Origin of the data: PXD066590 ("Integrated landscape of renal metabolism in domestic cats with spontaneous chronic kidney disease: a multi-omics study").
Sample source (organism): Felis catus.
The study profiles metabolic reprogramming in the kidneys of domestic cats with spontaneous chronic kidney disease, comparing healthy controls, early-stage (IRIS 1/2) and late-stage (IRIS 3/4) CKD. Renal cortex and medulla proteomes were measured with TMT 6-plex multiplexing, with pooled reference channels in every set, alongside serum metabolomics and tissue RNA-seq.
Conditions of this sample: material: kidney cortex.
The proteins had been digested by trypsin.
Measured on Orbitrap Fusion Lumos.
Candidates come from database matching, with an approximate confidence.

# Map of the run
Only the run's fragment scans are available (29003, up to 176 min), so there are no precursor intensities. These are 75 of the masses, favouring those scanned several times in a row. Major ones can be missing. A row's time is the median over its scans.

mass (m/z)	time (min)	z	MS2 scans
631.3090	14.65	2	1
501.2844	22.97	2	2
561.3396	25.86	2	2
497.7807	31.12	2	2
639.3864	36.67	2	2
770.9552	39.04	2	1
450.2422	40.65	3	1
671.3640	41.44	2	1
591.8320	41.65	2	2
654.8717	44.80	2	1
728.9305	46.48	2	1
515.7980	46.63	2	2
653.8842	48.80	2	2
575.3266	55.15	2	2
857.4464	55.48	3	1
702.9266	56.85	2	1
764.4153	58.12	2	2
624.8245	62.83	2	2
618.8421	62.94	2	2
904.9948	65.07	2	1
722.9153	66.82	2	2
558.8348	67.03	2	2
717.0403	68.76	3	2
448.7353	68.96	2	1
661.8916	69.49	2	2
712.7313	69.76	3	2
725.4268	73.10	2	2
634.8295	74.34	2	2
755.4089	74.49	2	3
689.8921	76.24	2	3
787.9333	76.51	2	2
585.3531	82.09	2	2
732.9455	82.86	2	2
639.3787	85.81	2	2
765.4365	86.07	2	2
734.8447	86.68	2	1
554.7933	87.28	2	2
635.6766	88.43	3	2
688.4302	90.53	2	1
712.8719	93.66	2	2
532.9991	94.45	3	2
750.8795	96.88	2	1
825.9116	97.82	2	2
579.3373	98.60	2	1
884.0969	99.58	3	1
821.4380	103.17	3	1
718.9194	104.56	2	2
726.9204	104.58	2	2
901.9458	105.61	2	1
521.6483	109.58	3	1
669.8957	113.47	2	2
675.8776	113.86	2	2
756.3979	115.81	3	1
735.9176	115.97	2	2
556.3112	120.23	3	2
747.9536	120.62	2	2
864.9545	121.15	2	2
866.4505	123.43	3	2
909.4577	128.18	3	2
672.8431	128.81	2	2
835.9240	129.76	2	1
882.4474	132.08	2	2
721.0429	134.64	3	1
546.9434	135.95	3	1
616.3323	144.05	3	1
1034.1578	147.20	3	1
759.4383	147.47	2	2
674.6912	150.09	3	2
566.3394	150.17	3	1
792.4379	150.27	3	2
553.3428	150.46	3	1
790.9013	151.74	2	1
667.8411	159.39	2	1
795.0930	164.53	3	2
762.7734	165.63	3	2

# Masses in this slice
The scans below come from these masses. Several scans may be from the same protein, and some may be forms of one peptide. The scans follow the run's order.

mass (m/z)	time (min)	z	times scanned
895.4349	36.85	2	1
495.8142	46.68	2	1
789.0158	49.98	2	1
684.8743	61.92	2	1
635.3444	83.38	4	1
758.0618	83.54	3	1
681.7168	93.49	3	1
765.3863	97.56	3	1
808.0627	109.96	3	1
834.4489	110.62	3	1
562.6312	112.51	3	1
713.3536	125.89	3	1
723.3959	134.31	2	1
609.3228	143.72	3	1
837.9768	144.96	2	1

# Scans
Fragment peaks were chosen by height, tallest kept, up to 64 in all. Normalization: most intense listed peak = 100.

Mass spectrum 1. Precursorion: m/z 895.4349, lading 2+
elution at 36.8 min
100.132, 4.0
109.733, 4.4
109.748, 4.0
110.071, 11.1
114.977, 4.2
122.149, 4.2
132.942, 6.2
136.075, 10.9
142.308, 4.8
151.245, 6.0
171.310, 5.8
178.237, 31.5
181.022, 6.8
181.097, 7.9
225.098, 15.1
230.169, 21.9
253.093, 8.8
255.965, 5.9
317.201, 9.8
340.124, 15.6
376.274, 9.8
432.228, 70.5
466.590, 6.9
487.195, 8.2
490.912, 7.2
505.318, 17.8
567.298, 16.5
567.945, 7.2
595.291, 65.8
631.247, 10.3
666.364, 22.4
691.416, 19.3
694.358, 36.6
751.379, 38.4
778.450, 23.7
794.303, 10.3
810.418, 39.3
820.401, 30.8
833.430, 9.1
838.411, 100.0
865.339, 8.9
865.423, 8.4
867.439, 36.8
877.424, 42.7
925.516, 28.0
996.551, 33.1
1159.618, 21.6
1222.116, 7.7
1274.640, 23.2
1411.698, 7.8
Assigned peaks:
376.274	y1
505.318	y2
691.416	y4
778.450	y5
925.516	y6
996.551	y7
1159.618	y8
1274.640	y9
1411.698	y10
631.247	b5
794.303	b6
865.339	b7
340.124	int SHD
487.195	int HDYA
110.071	imm. H
136.075	imm. Y
230.169	intact tag
Possible identities:
#1 YQSHDYAFSSVEK[TMT6plex]: near certain, 99%
Protein: Prenylcysteine oxidase 1 (PCYOX1, A0ABI7X930)

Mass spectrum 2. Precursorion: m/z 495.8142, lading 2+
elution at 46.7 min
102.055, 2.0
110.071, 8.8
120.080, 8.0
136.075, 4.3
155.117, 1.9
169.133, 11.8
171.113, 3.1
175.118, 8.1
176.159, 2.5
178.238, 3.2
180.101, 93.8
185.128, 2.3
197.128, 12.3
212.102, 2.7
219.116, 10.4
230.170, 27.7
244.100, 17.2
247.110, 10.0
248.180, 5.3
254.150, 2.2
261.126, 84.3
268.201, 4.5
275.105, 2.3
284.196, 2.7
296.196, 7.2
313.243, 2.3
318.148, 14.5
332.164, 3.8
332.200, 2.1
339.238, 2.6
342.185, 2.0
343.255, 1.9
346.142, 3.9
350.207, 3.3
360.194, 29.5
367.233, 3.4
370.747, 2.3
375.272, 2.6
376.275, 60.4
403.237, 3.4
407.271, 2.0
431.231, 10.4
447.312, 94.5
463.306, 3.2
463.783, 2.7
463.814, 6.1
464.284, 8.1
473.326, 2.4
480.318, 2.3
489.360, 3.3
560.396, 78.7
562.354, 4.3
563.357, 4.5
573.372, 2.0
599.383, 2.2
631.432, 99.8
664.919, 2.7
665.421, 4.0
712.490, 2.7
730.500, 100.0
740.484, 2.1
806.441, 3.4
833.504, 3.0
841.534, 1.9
Assigned peaks:
376.275	y1
447.312	y2
560.396	y3
631.432	y4
730.500	y5
261.126	b2
360.194	b3
431.231	b4
197.128	b2-CH4SO
296.196	b3-CH4SO
342.185	b3-H2O
367.233	b4-CH4SO
480.318	b5-CH4SO
332.200	a3
403.237	a4
463.814	precursor-CH4SO^2
171.113	int VA
185.128	int AL
219.116	int M[Oxidation]V-CO
247.110	int M[Oxidation]V
284.196	int VAL
318.148	int M[Oxidation]VA
230.170	intact tag
Possible identities:
#1 LM[Oxidation]VALAK[TMT6plex]: near certain, 99%
Protein: Annexin (ANXA2, A0ABI8A2I2)

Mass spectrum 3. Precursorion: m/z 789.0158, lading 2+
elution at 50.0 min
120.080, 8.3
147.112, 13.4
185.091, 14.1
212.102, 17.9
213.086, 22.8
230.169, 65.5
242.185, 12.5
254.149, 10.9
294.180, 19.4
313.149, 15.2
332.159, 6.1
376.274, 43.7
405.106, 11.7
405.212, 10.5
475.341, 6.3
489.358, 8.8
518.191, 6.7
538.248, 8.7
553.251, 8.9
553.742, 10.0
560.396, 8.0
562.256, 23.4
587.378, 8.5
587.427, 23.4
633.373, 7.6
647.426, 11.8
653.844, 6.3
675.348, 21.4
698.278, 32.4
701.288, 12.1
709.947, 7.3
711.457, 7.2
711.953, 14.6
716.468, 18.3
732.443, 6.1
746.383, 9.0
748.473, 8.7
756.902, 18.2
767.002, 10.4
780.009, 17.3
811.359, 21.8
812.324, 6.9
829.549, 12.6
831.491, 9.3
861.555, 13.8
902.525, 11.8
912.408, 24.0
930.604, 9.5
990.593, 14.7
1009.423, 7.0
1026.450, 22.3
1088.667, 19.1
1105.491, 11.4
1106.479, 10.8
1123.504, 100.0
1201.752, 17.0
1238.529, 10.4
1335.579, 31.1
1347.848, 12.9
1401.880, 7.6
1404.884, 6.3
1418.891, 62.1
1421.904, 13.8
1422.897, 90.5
Assigned peaks:
376.274	y1
489.358	y2
560.396	y3
647.426	y4
748.473	y5
861.555	y6
990.593	y7
587.427	b1
716.468	b2
829.549	b3
930.604	b4
1088.667	b6
1201.752	b7
780.009	precursor-H2O^2
230.169	intact tag
Possible identities:
#1 [TMT6plex]-K[TMT6plex]ELTSALK[TMT6plex]: near certain, 99%
Protein: Annexin (ANXA2, A0ABI8A2I2)

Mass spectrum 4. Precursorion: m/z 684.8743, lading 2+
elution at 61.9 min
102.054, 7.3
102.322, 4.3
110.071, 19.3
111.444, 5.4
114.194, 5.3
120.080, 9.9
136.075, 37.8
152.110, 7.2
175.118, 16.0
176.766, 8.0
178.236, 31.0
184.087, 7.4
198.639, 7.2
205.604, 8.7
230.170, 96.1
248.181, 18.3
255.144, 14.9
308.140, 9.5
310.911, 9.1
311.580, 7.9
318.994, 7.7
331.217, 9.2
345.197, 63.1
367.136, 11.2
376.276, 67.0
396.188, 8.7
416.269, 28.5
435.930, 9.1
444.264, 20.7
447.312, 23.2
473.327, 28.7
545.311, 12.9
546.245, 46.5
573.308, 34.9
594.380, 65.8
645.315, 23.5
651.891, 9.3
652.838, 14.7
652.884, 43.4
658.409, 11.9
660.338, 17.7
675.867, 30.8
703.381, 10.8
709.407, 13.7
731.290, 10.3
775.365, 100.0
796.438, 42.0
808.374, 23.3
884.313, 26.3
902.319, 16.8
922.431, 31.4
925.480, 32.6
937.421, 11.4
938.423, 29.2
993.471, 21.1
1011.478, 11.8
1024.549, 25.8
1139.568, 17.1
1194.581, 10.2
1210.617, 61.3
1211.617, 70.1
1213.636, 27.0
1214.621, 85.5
Assigned peaks:
376.276	y1
447.312	y2
594.380	y3
709.407	y4
796.438	y5
925.480	y6
1024.549	y7
345.197	b1
444.264	b2
573.308	b3
660.338	b4
775.365	b5
922.431	b6
993.471	b7
416.269	a2
545.311	a3
675.867	precursor-H2O^2
102.054	imm. E
120.080	imm. F
230.170	intact tag
Possible identities:
#1 [TMT6plex]-DVESDFAK[TMT6plex]: near certain, 99%
Protein: Protein disulfide-isomerase (P4HB, A0ABI7YP54)

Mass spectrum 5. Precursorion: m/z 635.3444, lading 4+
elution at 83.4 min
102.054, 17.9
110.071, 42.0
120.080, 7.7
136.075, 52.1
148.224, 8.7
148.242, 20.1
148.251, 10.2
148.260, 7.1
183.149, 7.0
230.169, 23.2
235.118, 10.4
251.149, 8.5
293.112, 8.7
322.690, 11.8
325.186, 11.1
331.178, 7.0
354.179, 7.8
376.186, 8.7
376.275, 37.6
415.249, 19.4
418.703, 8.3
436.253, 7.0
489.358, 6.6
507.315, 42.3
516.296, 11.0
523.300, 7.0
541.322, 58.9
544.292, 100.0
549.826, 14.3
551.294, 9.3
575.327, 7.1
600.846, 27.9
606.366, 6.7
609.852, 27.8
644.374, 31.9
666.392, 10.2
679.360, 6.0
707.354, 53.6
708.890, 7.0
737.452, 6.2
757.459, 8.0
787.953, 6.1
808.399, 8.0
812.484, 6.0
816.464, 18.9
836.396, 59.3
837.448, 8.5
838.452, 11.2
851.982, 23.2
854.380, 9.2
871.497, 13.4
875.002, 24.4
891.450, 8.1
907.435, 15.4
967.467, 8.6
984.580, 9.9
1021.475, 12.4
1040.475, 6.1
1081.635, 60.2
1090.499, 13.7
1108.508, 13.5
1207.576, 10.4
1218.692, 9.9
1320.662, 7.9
Assigned peaks:
376.275	y1
507.315	y2
644.374	y3
322.690	y3^2
757.459	y4
871.497	y5
436.253	y5^2
984.580	y6
1081.635	y7
541.322	y7^2
1218.692	y8
609.852	y8^2
666.392	y9^2
787.953	y12^2
816.464	y13^2
851.982	y14^2
415.249	b2
544.292	b3
707.354	b4
836.396	b5
907.435	b6
1021.475	b8
1108.508	b9
1207.576	b10
1320.662	b11
891.450	b15^2
1090.499	b9-H2O
516.296	a3
679.360	a4
808.399	a5
235.118	int HP
251.149	int IH
293.112	int EY
325.186	int PLN
575.327	int PLNLH
102.054	imm. E
110.071	imm. H
136.075	imm. Y
230.169	intact tag
Possible identities:
#1 [TMT6plex]-GQEYEAGGSVIHPLNLHMK[TMT6plex]: near certain, 99%
Protein: Prenylcysteine oxidase 1 (PCYOX1, A0ABI7X930)

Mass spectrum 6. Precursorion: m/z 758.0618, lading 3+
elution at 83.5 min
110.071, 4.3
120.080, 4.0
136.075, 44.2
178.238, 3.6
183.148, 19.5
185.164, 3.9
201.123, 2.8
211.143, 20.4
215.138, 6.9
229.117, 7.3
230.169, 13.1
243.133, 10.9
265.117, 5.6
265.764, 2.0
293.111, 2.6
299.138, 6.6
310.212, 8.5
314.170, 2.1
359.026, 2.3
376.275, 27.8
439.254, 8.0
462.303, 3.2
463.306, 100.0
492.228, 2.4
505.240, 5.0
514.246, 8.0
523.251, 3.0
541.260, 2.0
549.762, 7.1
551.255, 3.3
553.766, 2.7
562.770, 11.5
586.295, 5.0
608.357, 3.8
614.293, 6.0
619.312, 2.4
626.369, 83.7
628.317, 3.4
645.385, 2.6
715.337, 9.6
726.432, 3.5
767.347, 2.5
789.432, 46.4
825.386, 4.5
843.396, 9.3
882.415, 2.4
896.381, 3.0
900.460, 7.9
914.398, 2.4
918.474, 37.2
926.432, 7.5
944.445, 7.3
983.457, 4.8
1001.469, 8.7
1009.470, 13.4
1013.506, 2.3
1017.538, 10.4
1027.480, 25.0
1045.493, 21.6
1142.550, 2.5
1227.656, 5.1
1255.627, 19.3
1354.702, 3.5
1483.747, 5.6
Assigned peaks:
376.275	y1
463.306	y2
626.369	y3
789.432	y4
918.474	y5
1017.538	y6
243.133	b2
314.170	b3
614.293	b5
715.337	b6
843.396	b7
944.445	b8
1045.493	b9
523.251	b9^2
1142.550	b10
1255.627	b11
628.317	b11^2
1354.702	b12
1483.747	b13
608.357	y3-H2O
900.460	y5-H2O
825.386	b7-H2O
926.432	b8-H2O
1027.480	b9-H2O
514.246	b9-H2O^2
562.770	b10-H2O^2
619.312	b11-H2O^2
215.138	a2
586.295	a5
183.148	int PL-CO
201.123	int VE-CO
211.143	int PL
229.117	int VE
265.117	int EY-CO
293.111	int EY
310.212	int PLV
439.254	int PLVE
110.071	imm. H
136.075	imm. Y
230.169	intact tag
Possible identities:
#1 LEAYHTQTTPLVEYYSK[TMT6plex]: near certain, 99%
Protein: Adenylate kinase 2, mitochondrial (AK2, A0ABI8AP21)

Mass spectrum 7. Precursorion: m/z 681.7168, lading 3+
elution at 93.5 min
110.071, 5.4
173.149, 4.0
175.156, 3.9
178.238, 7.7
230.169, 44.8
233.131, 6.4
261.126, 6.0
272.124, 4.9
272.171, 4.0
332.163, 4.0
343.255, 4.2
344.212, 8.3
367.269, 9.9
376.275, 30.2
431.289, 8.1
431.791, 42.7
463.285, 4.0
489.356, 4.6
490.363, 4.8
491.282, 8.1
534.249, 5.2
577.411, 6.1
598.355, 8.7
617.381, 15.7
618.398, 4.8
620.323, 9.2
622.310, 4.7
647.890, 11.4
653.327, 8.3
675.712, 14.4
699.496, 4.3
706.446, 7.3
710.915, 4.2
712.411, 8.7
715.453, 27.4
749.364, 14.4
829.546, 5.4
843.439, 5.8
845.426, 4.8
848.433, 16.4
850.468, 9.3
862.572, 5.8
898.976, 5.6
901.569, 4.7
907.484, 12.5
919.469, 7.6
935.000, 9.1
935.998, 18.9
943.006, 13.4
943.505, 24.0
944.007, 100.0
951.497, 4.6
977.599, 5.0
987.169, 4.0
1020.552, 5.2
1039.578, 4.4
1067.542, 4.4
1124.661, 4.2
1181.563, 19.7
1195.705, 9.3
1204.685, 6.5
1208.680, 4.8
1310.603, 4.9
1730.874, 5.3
Assigned peaks:
376.275	y1
367.269	y2^2
862.572	y3
431.791	y3^2
977.599	y4
1124.661	y5
1195.705	y6
598.355	y6^2
647.890	y7^2
712.411	y8^2
850.468	y10^2
344.212	b1
491.282	b2
620.323	b3
749.364	b4
848.433	b5
919.469	b6
1181.563	b8
1310.603	b9
463.285	a2
675.712	precursor-H2O^3
230.169	intact tag
Possible identities:
#1 [TMT6plex]-NFEEVAFDEK[TMT6plex]K[TMT6plex]: near certain, 99%
Protein: Protein disulfide-isomerase (P4HB, A0ABI7YP54)

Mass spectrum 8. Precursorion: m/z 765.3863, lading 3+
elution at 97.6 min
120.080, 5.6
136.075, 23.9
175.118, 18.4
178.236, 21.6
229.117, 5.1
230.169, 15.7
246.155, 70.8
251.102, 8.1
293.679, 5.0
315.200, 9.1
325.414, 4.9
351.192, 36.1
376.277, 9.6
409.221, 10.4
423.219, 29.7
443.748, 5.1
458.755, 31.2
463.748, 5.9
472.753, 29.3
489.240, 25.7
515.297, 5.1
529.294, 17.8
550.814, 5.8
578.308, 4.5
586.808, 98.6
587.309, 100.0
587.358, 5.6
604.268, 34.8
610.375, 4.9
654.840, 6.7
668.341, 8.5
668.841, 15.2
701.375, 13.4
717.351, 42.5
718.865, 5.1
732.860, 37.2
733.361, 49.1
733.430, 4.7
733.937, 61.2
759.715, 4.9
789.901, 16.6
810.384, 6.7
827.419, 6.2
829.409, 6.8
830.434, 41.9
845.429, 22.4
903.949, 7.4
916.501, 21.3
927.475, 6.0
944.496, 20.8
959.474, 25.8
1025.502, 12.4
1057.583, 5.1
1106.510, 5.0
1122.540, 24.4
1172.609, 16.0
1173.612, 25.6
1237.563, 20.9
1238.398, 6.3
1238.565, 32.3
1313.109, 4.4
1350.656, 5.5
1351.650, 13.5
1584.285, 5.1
Assigned peaks:
175.118	y1
246.155	y2
489.240	y4
604.268	y5
717.351	y6
830.434	y7
959.474	y8
1122.540	y9
1237.563	y10
1350.656	y11
293.679	b3^2
701.375	b4
351.192	b4^2
845.429	b6
423.219	b6^2
944.496	b7
472.753	b7^2
1057.583	b8
529.294	b8^2
1172.609	b9
586.808	b9^2
668.341	b10^2
732.860	b11^2
827.419	b6-H2O
927.475	b7-NH3
463.748	b7-H2O^2
916.501	a7
759.715	precursor-NH3^3
229.117	int ID
136.075	imm. Y
230.169	intact tag
587.309	b9^2 13C
733.361	b11^2 13C
Possible identities:
#1 [TMT6plex]-RAEDGSVIDYELIDQDAR: near certain, 99%
Protein: Annexin (ANXA2, A0ABI8A2I2)

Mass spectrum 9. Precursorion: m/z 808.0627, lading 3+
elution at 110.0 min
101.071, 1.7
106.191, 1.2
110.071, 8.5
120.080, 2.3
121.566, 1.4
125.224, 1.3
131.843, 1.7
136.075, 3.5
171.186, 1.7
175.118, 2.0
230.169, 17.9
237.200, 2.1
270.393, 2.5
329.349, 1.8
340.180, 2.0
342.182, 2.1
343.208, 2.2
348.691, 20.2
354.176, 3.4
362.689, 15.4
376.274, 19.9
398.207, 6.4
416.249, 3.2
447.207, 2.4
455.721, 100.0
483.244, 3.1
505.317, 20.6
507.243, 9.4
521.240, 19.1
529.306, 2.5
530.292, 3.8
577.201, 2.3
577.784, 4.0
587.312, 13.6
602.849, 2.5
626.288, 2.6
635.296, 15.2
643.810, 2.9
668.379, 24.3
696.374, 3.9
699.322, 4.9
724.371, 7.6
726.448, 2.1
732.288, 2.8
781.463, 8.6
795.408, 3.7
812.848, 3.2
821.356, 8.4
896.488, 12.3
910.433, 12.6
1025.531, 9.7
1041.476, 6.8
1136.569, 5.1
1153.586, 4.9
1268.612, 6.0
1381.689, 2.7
Assigned peaks:
376.274	y1
505.317	y2
668.379	y3
781.463	y4
896.488	y5
1025.531	y6
1153.586	y7
1268.612	y8
1381.689	y9
416.249	b1
530.292	b2
587.312	b3
724.371	b4
362.689	b4^2
795.408	b5
398.207	b5^2
910.433	b6
455.721	b6^2
1041.476	b7
521.240	b7^2
577.784	b8^2
635.296	b9^2
699.322	b10^2
821.356	b12^2
354.176	b4-NH3^2
447.207	b6-NH3^2
626.288	b9-H2O^2
812.848	b12-NH3^2
696.374	a4
101.071	imm. Q
110.071	imm. H
136.075	imm. Y
230.169	intact tag
Possible identities:
#1 [TMT6plex]-WNGHADMIDQEDLYEK[TMT6plex]: near certain, 99%
Protein: Prenylcysteine oxidase 1 (PCYOX1, A0ABI7X930)

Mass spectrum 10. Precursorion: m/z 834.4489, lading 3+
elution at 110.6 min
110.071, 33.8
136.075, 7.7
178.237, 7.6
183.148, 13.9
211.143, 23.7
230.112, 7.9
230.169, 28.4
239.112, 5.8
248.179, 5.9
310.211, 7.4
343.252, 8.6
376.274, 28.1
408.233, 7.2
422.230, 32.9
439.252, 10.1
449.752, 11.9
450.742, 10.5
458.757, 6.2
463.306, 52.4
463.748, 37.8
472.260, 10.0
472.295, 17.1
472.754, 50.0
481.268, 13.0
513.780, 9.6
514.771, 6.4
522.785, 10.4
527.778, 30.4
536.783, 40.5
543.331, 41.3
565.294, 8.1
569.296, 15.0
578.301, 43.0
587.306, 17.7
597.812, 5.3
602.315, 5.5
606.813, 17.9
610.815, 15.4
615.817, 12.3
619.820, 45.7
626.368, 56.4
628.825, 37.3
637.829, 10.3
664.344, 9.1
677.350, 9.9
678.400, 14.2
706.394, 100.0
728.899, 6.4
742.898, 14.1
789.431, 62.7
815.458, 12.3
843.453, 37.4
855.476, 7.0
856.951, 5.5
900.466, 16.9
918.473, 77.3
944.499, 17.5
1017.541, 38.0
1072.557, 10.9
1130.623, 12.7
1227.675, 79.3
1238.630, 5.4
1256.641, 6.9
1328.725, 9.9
Relative to scan 6, the neutral mass is about 229.16 Da heavier. The peaks in common include scan 6's y1, y2, y3, y4, y5 and y6. Moved by the same mass: that scan's b2 to 472.295, b3 to 543.331, b5 to 843.453, b6 to 944.499, b7 to 1072.557.
Assigned peaks:
376.274	y1
463.306	y2
626.368	y3
789.431	y4
918.473	y5
1017.541	y6
1130.623	y7
1227.675	y8
1328.725	y9
343.252	b1
472.295	b2
543.331	b3
706.394	b4
843.453	b5
422.230	b5^2
944.499	b6
472.754	b6^2
1072.557	b7
536.783	b7^2
587.306	b8^2
637.829	b9^2
742.898	b11^2
856.951	b13^2
900.466	y5-H2O
463.748	b6-H2O^2
527.778	b7-H2O^2
578.301	b8-H2O^2
1256.641	b9-H2O
628.825	b9-H2O^2
677.350	b10-H2O^2
678.400	a4
815.458	a5
183.148	int PL-CO
211.143	int PL
230.112	int TQ
239.112	int HT
310.211	int PLV
439.252	int PLVE
602.315	int PLVEY
110.071	imm. H
136.075	imm. Y
230.169	intact tag
Possible identities:
#1 [TMT6plex]-LEAYHTQTTPLVEYYSK[TMT6plex]: near certain, 99%
Protein: Adenylate kinase 2, mitochondrial (AK2, A0ABI8AP21)

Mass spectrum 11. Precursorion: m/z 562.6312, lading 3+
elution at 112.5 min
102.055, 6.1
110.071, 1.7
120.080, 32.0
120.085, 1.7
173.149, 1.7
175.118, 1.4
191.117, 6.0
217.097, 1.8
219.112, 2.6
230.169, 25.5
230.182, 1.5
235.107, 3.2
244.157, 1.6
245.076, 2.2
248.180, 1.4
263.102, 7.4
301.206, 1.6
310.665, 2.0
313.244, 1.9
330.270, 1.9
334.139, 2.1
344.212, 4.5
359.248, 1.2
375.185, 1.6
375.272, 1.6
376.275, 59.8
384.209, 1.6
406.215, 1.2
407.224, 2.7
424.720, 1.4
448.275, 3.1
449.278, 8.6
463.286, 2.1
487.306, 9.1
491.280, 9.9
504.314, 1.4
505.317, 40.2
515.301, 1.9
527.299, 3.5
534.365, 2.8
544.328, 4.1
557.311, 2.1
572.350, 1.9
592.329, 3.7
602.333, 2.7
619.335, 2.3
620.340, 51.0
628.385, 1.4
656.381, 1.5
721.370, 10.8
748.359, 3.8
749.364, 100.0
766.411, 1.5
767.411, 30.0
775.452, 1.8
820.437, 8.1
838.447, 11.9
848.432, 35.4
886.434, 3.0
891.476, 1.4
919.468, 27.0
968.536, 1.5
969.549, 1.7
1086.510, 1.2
Against scan 7, the neutral mass is about 357.26 Da lighter. The peaks in common include scan 7's b1, b2, b4, b5, b6 and y1. Shifted by that mass: that scan's y3 to 505.317 (y2 here), y4 to 620.340 (y3 here), y5 to 767.411 (y4 here), y6 to 838.447 (y5 here).
Assigned peaks:
376.275	y1
505.317	y2
620.340	y3
767.411	y4
384.209	y4^2
838.447	y5
344.212	b1
491.280	b2
749.364	b4
848.432	b5
919.468	b6
359.248	y1-NH3
487.306	y2-H2O
244.157	y2-H2O^2
602.333	y3-H2O
820.437	y5-H2O
463.286	a2
592.329	a3
721.370	a4
891.476	a6
191.117	int AF-CO
219.112	int AF
235.107	int FD-CO
245.076	int DE
263.102	int FD
334.139	int AFD
102.055	imm. E
120.080	imm. F
230.169	intact tag
Possible identities:
#1 [TMT6plex]-NFEEVAFDEK[TMT6plex]: near certain, 99%
Protein: Protein disulfide-isomerase (P4HB, A0ABI7YP54)

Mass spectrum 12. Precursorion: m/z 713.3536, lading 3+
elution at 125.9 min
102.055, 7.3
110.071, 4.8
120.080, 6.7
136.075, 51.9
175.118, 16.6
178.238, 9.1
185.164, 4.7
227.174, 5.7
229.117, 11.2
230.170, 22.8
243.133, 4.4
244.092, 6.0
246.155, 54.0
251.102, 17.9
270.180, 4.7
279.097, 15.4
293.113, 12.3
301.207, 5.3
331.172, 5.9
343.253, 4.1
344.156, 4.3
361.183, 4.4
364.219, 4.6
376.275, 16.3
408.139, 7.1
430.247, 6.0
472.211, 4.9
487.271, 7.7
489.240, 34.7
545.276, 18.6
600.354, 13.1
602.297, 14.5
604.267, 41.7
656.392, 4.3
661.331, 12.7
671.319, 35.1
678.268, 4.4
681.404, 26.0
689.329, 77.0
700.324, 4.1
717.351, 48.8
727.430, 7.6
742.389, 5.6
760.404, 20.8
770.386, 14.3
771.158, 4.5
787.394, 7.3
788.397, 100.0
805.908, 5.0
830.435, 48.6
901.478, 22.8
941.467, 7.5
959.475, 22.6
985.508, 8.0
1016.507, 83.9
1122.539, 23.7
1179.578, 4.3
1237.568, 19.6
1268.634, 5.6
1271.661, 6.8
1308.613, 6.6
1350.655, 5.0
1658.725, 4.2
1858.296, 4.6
Relative to scan 8, the neutral mass is about 156.10 Da lighter. The peaks in common include that scan's y4, y5, y6, y7, y8, y9, y10 and y11. Shifted by that mass: that scan's b4 to 545.276 (b3 here), b6 to 689.329 (b5 here), b7 to 788.397 (b6 here), b8 to 901.478 (b7 here), b9 to 1016.507 (b8 here).
Assigned peaks:
175.118	y1
246.155	y2
361.183	y3
489.240	y4
604.267	y5
717.351	y6
830.435	y7
959.475	y8
1122.539	y9
1237.568	y10
1350.655	y11
301.207	b1
430.247	b2
545.276	b3
602.297	b4
689.329	b5
788.397	b6
901.478	b7
1016.507	b8
1179.578	b9
1308.613	b10
344.156	y3-NH3
472.211	y4-NH3
700.324	y6-NH3
941.467	y8-H2O
671.319	b5-H2O
770.386	b6-H2O
661.331	a5
760.404	a6
227.174	int LI
229.117	int ID
243.133	int EL
244.092	int DQ
251.102	int DY-CO
279.097	int DY
293.113	int YE
408.139	int DYE
102.055	imm. E
136.075	imm. Y
230.170	intact tag
Possible identities:
#1 [TMT6plex]-AEDGSVIDYELIDQDAR: near certain, 99%
Protein: Annexin (ANXA2, A0ABI8A2I2)

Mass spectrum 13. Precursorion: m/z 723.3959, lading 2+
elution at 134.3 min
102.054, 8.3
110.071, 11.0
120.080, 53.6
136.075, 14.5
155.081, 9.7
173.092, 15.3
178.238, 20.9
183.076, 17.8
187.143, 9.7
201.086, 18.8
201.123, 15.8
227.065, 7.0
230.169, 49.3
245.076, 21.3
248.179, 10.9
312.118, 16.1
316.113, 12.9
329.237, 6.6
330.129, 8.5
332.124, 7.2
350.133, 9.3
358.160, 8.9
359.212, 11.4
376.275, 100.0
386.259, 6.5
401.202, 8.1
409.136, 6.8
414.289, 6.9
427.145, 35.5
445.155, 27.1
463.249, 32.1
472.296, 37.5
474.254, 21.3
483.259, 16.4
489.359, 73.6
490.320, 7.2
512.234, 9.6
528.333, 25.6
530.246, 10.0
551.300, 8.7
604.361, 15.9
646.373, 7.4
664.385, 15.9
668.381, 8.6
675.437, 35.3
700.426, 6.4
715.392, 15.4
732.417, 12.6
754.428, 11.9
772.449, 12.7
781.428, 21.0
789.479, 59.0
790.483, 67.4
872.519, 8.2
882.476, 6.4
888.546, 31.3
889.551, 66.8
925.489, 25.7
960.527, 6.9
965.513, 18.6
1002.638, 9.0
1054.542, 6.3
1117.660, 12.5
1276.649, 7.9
Assigned peaks:
376.275	y1
489.359	y2
675.437	y3
789.479	y4
888.546	y5
201.086	b2
330.129	b3
445.155	b4
772.449	y4-NH3
183.076	b2-H2O
312.118	b3-H2O
427.145	b4-H2O
102.054	a1
173.092	a2
316.113	int AED
358.160	int EDI
230.169	intact tag
Possible identities:
#1 EAEDIVNWLK[TMT6plex]: near certain, 99%
Protein: Protein disulfide-isomerase (P4HB, A0ABI7YP54)

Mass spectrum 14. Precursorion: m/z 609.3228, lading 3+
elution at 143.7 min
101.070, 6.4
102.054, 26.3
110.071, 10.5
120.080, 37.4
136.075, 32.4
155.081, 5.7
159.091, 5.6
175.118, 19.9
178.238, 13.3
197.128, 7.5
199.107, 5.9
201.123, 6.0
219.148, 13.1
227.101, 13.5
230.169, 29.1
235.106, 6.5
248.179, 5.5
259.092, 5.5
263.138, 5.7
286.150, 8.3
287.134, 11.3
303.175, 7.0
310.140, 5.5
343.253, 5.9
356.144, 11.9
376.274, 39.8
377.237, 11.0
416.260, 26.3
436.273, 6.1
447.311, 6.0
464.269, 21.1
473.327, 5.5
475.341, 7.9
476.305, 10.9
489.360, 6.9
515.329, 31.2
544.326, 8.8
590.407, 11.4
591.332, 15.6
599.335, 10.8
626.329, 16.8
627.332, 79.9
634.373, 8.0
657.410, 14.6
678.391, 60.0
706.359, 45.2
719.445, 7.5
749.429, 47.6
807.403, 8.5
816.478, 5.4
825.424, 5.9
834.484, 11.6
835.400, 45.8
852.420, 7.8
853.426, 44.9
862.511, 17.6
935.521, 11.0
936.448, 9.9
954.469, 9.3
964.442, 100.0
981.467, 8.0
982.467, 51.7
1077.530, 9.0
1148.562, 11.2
Assigned peaks:
175.118	y1
303.175	y2
416.260	y3
515.329	y4
678.391	y5
749.429	y6
862.511	y7
377.237	b1
476.305	b2
591.332	b3
706.359	b4
835.400	b5
964.442	b6
1077.530	b7
1148.562	b8
286.150	y2-NH3
807.403	a5
936.448	a6
235.106	int AY
259.092	int EE
263.138	int YV
101.070	imm. Q
102.054	imm. E
120.080	imm. F
136.075	imm. Y
230.169	intact tag
Possible identities:
#1 [TMT6plex]-FVDDEELAYVIQR: near certain, 99%
Protein: Ubiquinone biosynthesis protein COQ4 homolog, mitochondrial (COQ4, A0ABI7YQB4)

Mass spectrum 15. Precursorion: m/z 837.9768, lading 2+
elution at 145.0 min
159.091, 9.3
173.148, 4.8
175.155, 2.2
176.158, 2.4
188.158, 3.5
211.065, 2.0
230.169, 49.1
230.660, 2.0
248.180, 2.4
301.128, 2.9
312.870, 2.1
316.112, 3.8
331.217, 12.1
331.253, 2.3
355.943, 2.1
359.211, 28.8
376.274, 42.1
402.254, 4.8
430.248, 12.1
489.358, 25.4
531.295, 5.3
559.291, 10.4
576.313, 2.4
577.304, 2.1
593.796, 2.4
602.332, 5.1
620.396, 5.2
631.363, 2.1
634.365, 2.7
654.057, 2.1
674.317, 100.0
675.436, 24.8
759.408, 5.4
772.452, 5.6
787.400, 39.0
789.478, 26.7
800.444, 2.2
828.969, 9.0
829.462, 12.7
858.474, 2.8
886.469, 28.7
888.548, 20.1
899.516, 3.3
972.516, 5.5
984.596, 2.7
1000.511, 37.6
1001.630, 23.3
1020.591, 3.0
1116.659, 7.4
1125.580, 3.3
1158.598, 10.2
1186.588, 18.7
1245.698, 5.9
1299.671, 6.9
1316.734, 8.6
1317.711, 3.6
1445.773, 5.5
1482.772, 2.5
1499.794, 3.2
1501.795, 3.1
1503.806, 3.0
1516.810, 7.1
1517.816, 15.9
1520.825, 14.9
Compared with scan 13, this peptide measures about 229.16 Da heavier. The peaks in common include scan 13's y1, y2, y3, y4 and y5. Shifted by that mass: that scan's b2 to 430.248, b3 to 559.291, b4 to 674.317.
Assigned peaks:
376.274	y1
489.358	y2
675.436	y3
789.478	y4
888.548	y5
1001.630	y6
1116.659	y7
1245.698	y8
1316.734	y9
359.211	b1
430.248	b2
559.291	b3
674.317	b4
787.400	b5
886.469	b6
1000.511	b7
1186.588	b8
1299.671	b9
772.452	y4-NH3
984.596	y6-NH3
331.217	a1
402.254	a2
531.295	a3
759.408	a5
858.474	a6
972.516	a7
1158.598	a8
828.969	precursor-H2O^2
829.462	precursor-NH3^2
301.128	int NW
316.112	int AED
159.091	imm. W
230.169	intact tag
Possible identities:
#1 [TMT6plex]-EAEDIVNWLK[TMT6plex]: near certain, 99%
Protein: Protein disulfide-isomerase (P4HB, A0ABI7YP54)

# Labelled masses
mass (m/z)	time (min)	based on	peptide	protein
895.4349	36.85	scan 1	YQSHDYAFSSVEK[TMT6plex]	PCYOX1
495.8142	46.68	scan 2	LM[Oxidation]VALAK[TMT6plex]	ANXA2
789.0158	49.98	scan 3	[TMT6plex]-K[TMT6plex]ELTSALK[TMT6plex]	ANXA2
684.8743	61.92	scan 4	[TMT6plex]-DVESDFAK[TMT6plex]	P4HB
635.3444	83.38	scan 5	[TMT6plex]-GQEYEAGGSVIHPLNLHMK[TMT6plex]	PCYOX1
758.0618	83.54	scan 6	LEAYHTQTTPLVEYYSK[TMT6plex]	AK2
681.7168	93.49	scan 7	[TMT6plex]-NFEEVAFDEK[TMT6plex]K[TMT6plex]	P4HB
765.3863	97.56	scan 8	[TMT6plex]-RAEDGSVIDYELIDQDAR	ANXA2
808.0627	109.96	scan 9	[TMT6plex]-WNGHADMIDQEDLYEK[TMT6plex]	PCYOX1
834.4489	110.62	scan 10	[TMT6plex]-LEAYHTQTTPLVEYYSK[TMT6plex]	AK2
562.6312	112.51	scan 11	[TMT6plex]-NFEEVAFDEK[TMT6plex]	P4HB
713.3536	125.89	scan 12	[TMT6plex]-AEDGSVIDYELIDQDAR	ANXA2
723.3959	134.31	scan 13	EAEDIVNWLK[TMT6plex]	P4HB
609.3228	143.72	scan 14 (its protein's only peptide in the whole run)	[TMT6plex]-FVDDEELAYVIQR	COQ4 (rests on one peptide)
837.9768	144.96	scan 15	[TMT6plex]-EAEDIVNWLK[TMT6plex]	P4HB

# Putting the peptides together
- Scans 1, 5 and 9: 3 peptides of Prenylcysteine oxidase 1 (PCYOX1, A0ABI7X930). These scans cover residues 131-149, 218-230 and 534-549 of its 554 residues.
- Scans 2, 3, 8 and 12: 4 peptides of Annexin (ANXA2, A0ABI8A2I2). These scans cover residues 109-116, 198-204 and 207-224 of its 367 residues.
- Scans 4, 7, 11, 13 and 15: 4 peptides of Protein disulfide-isomerase (P4HB, A0ABI7YP54). These scans cover residues 123-132, 165-172 and 378-388 of its 510 residues.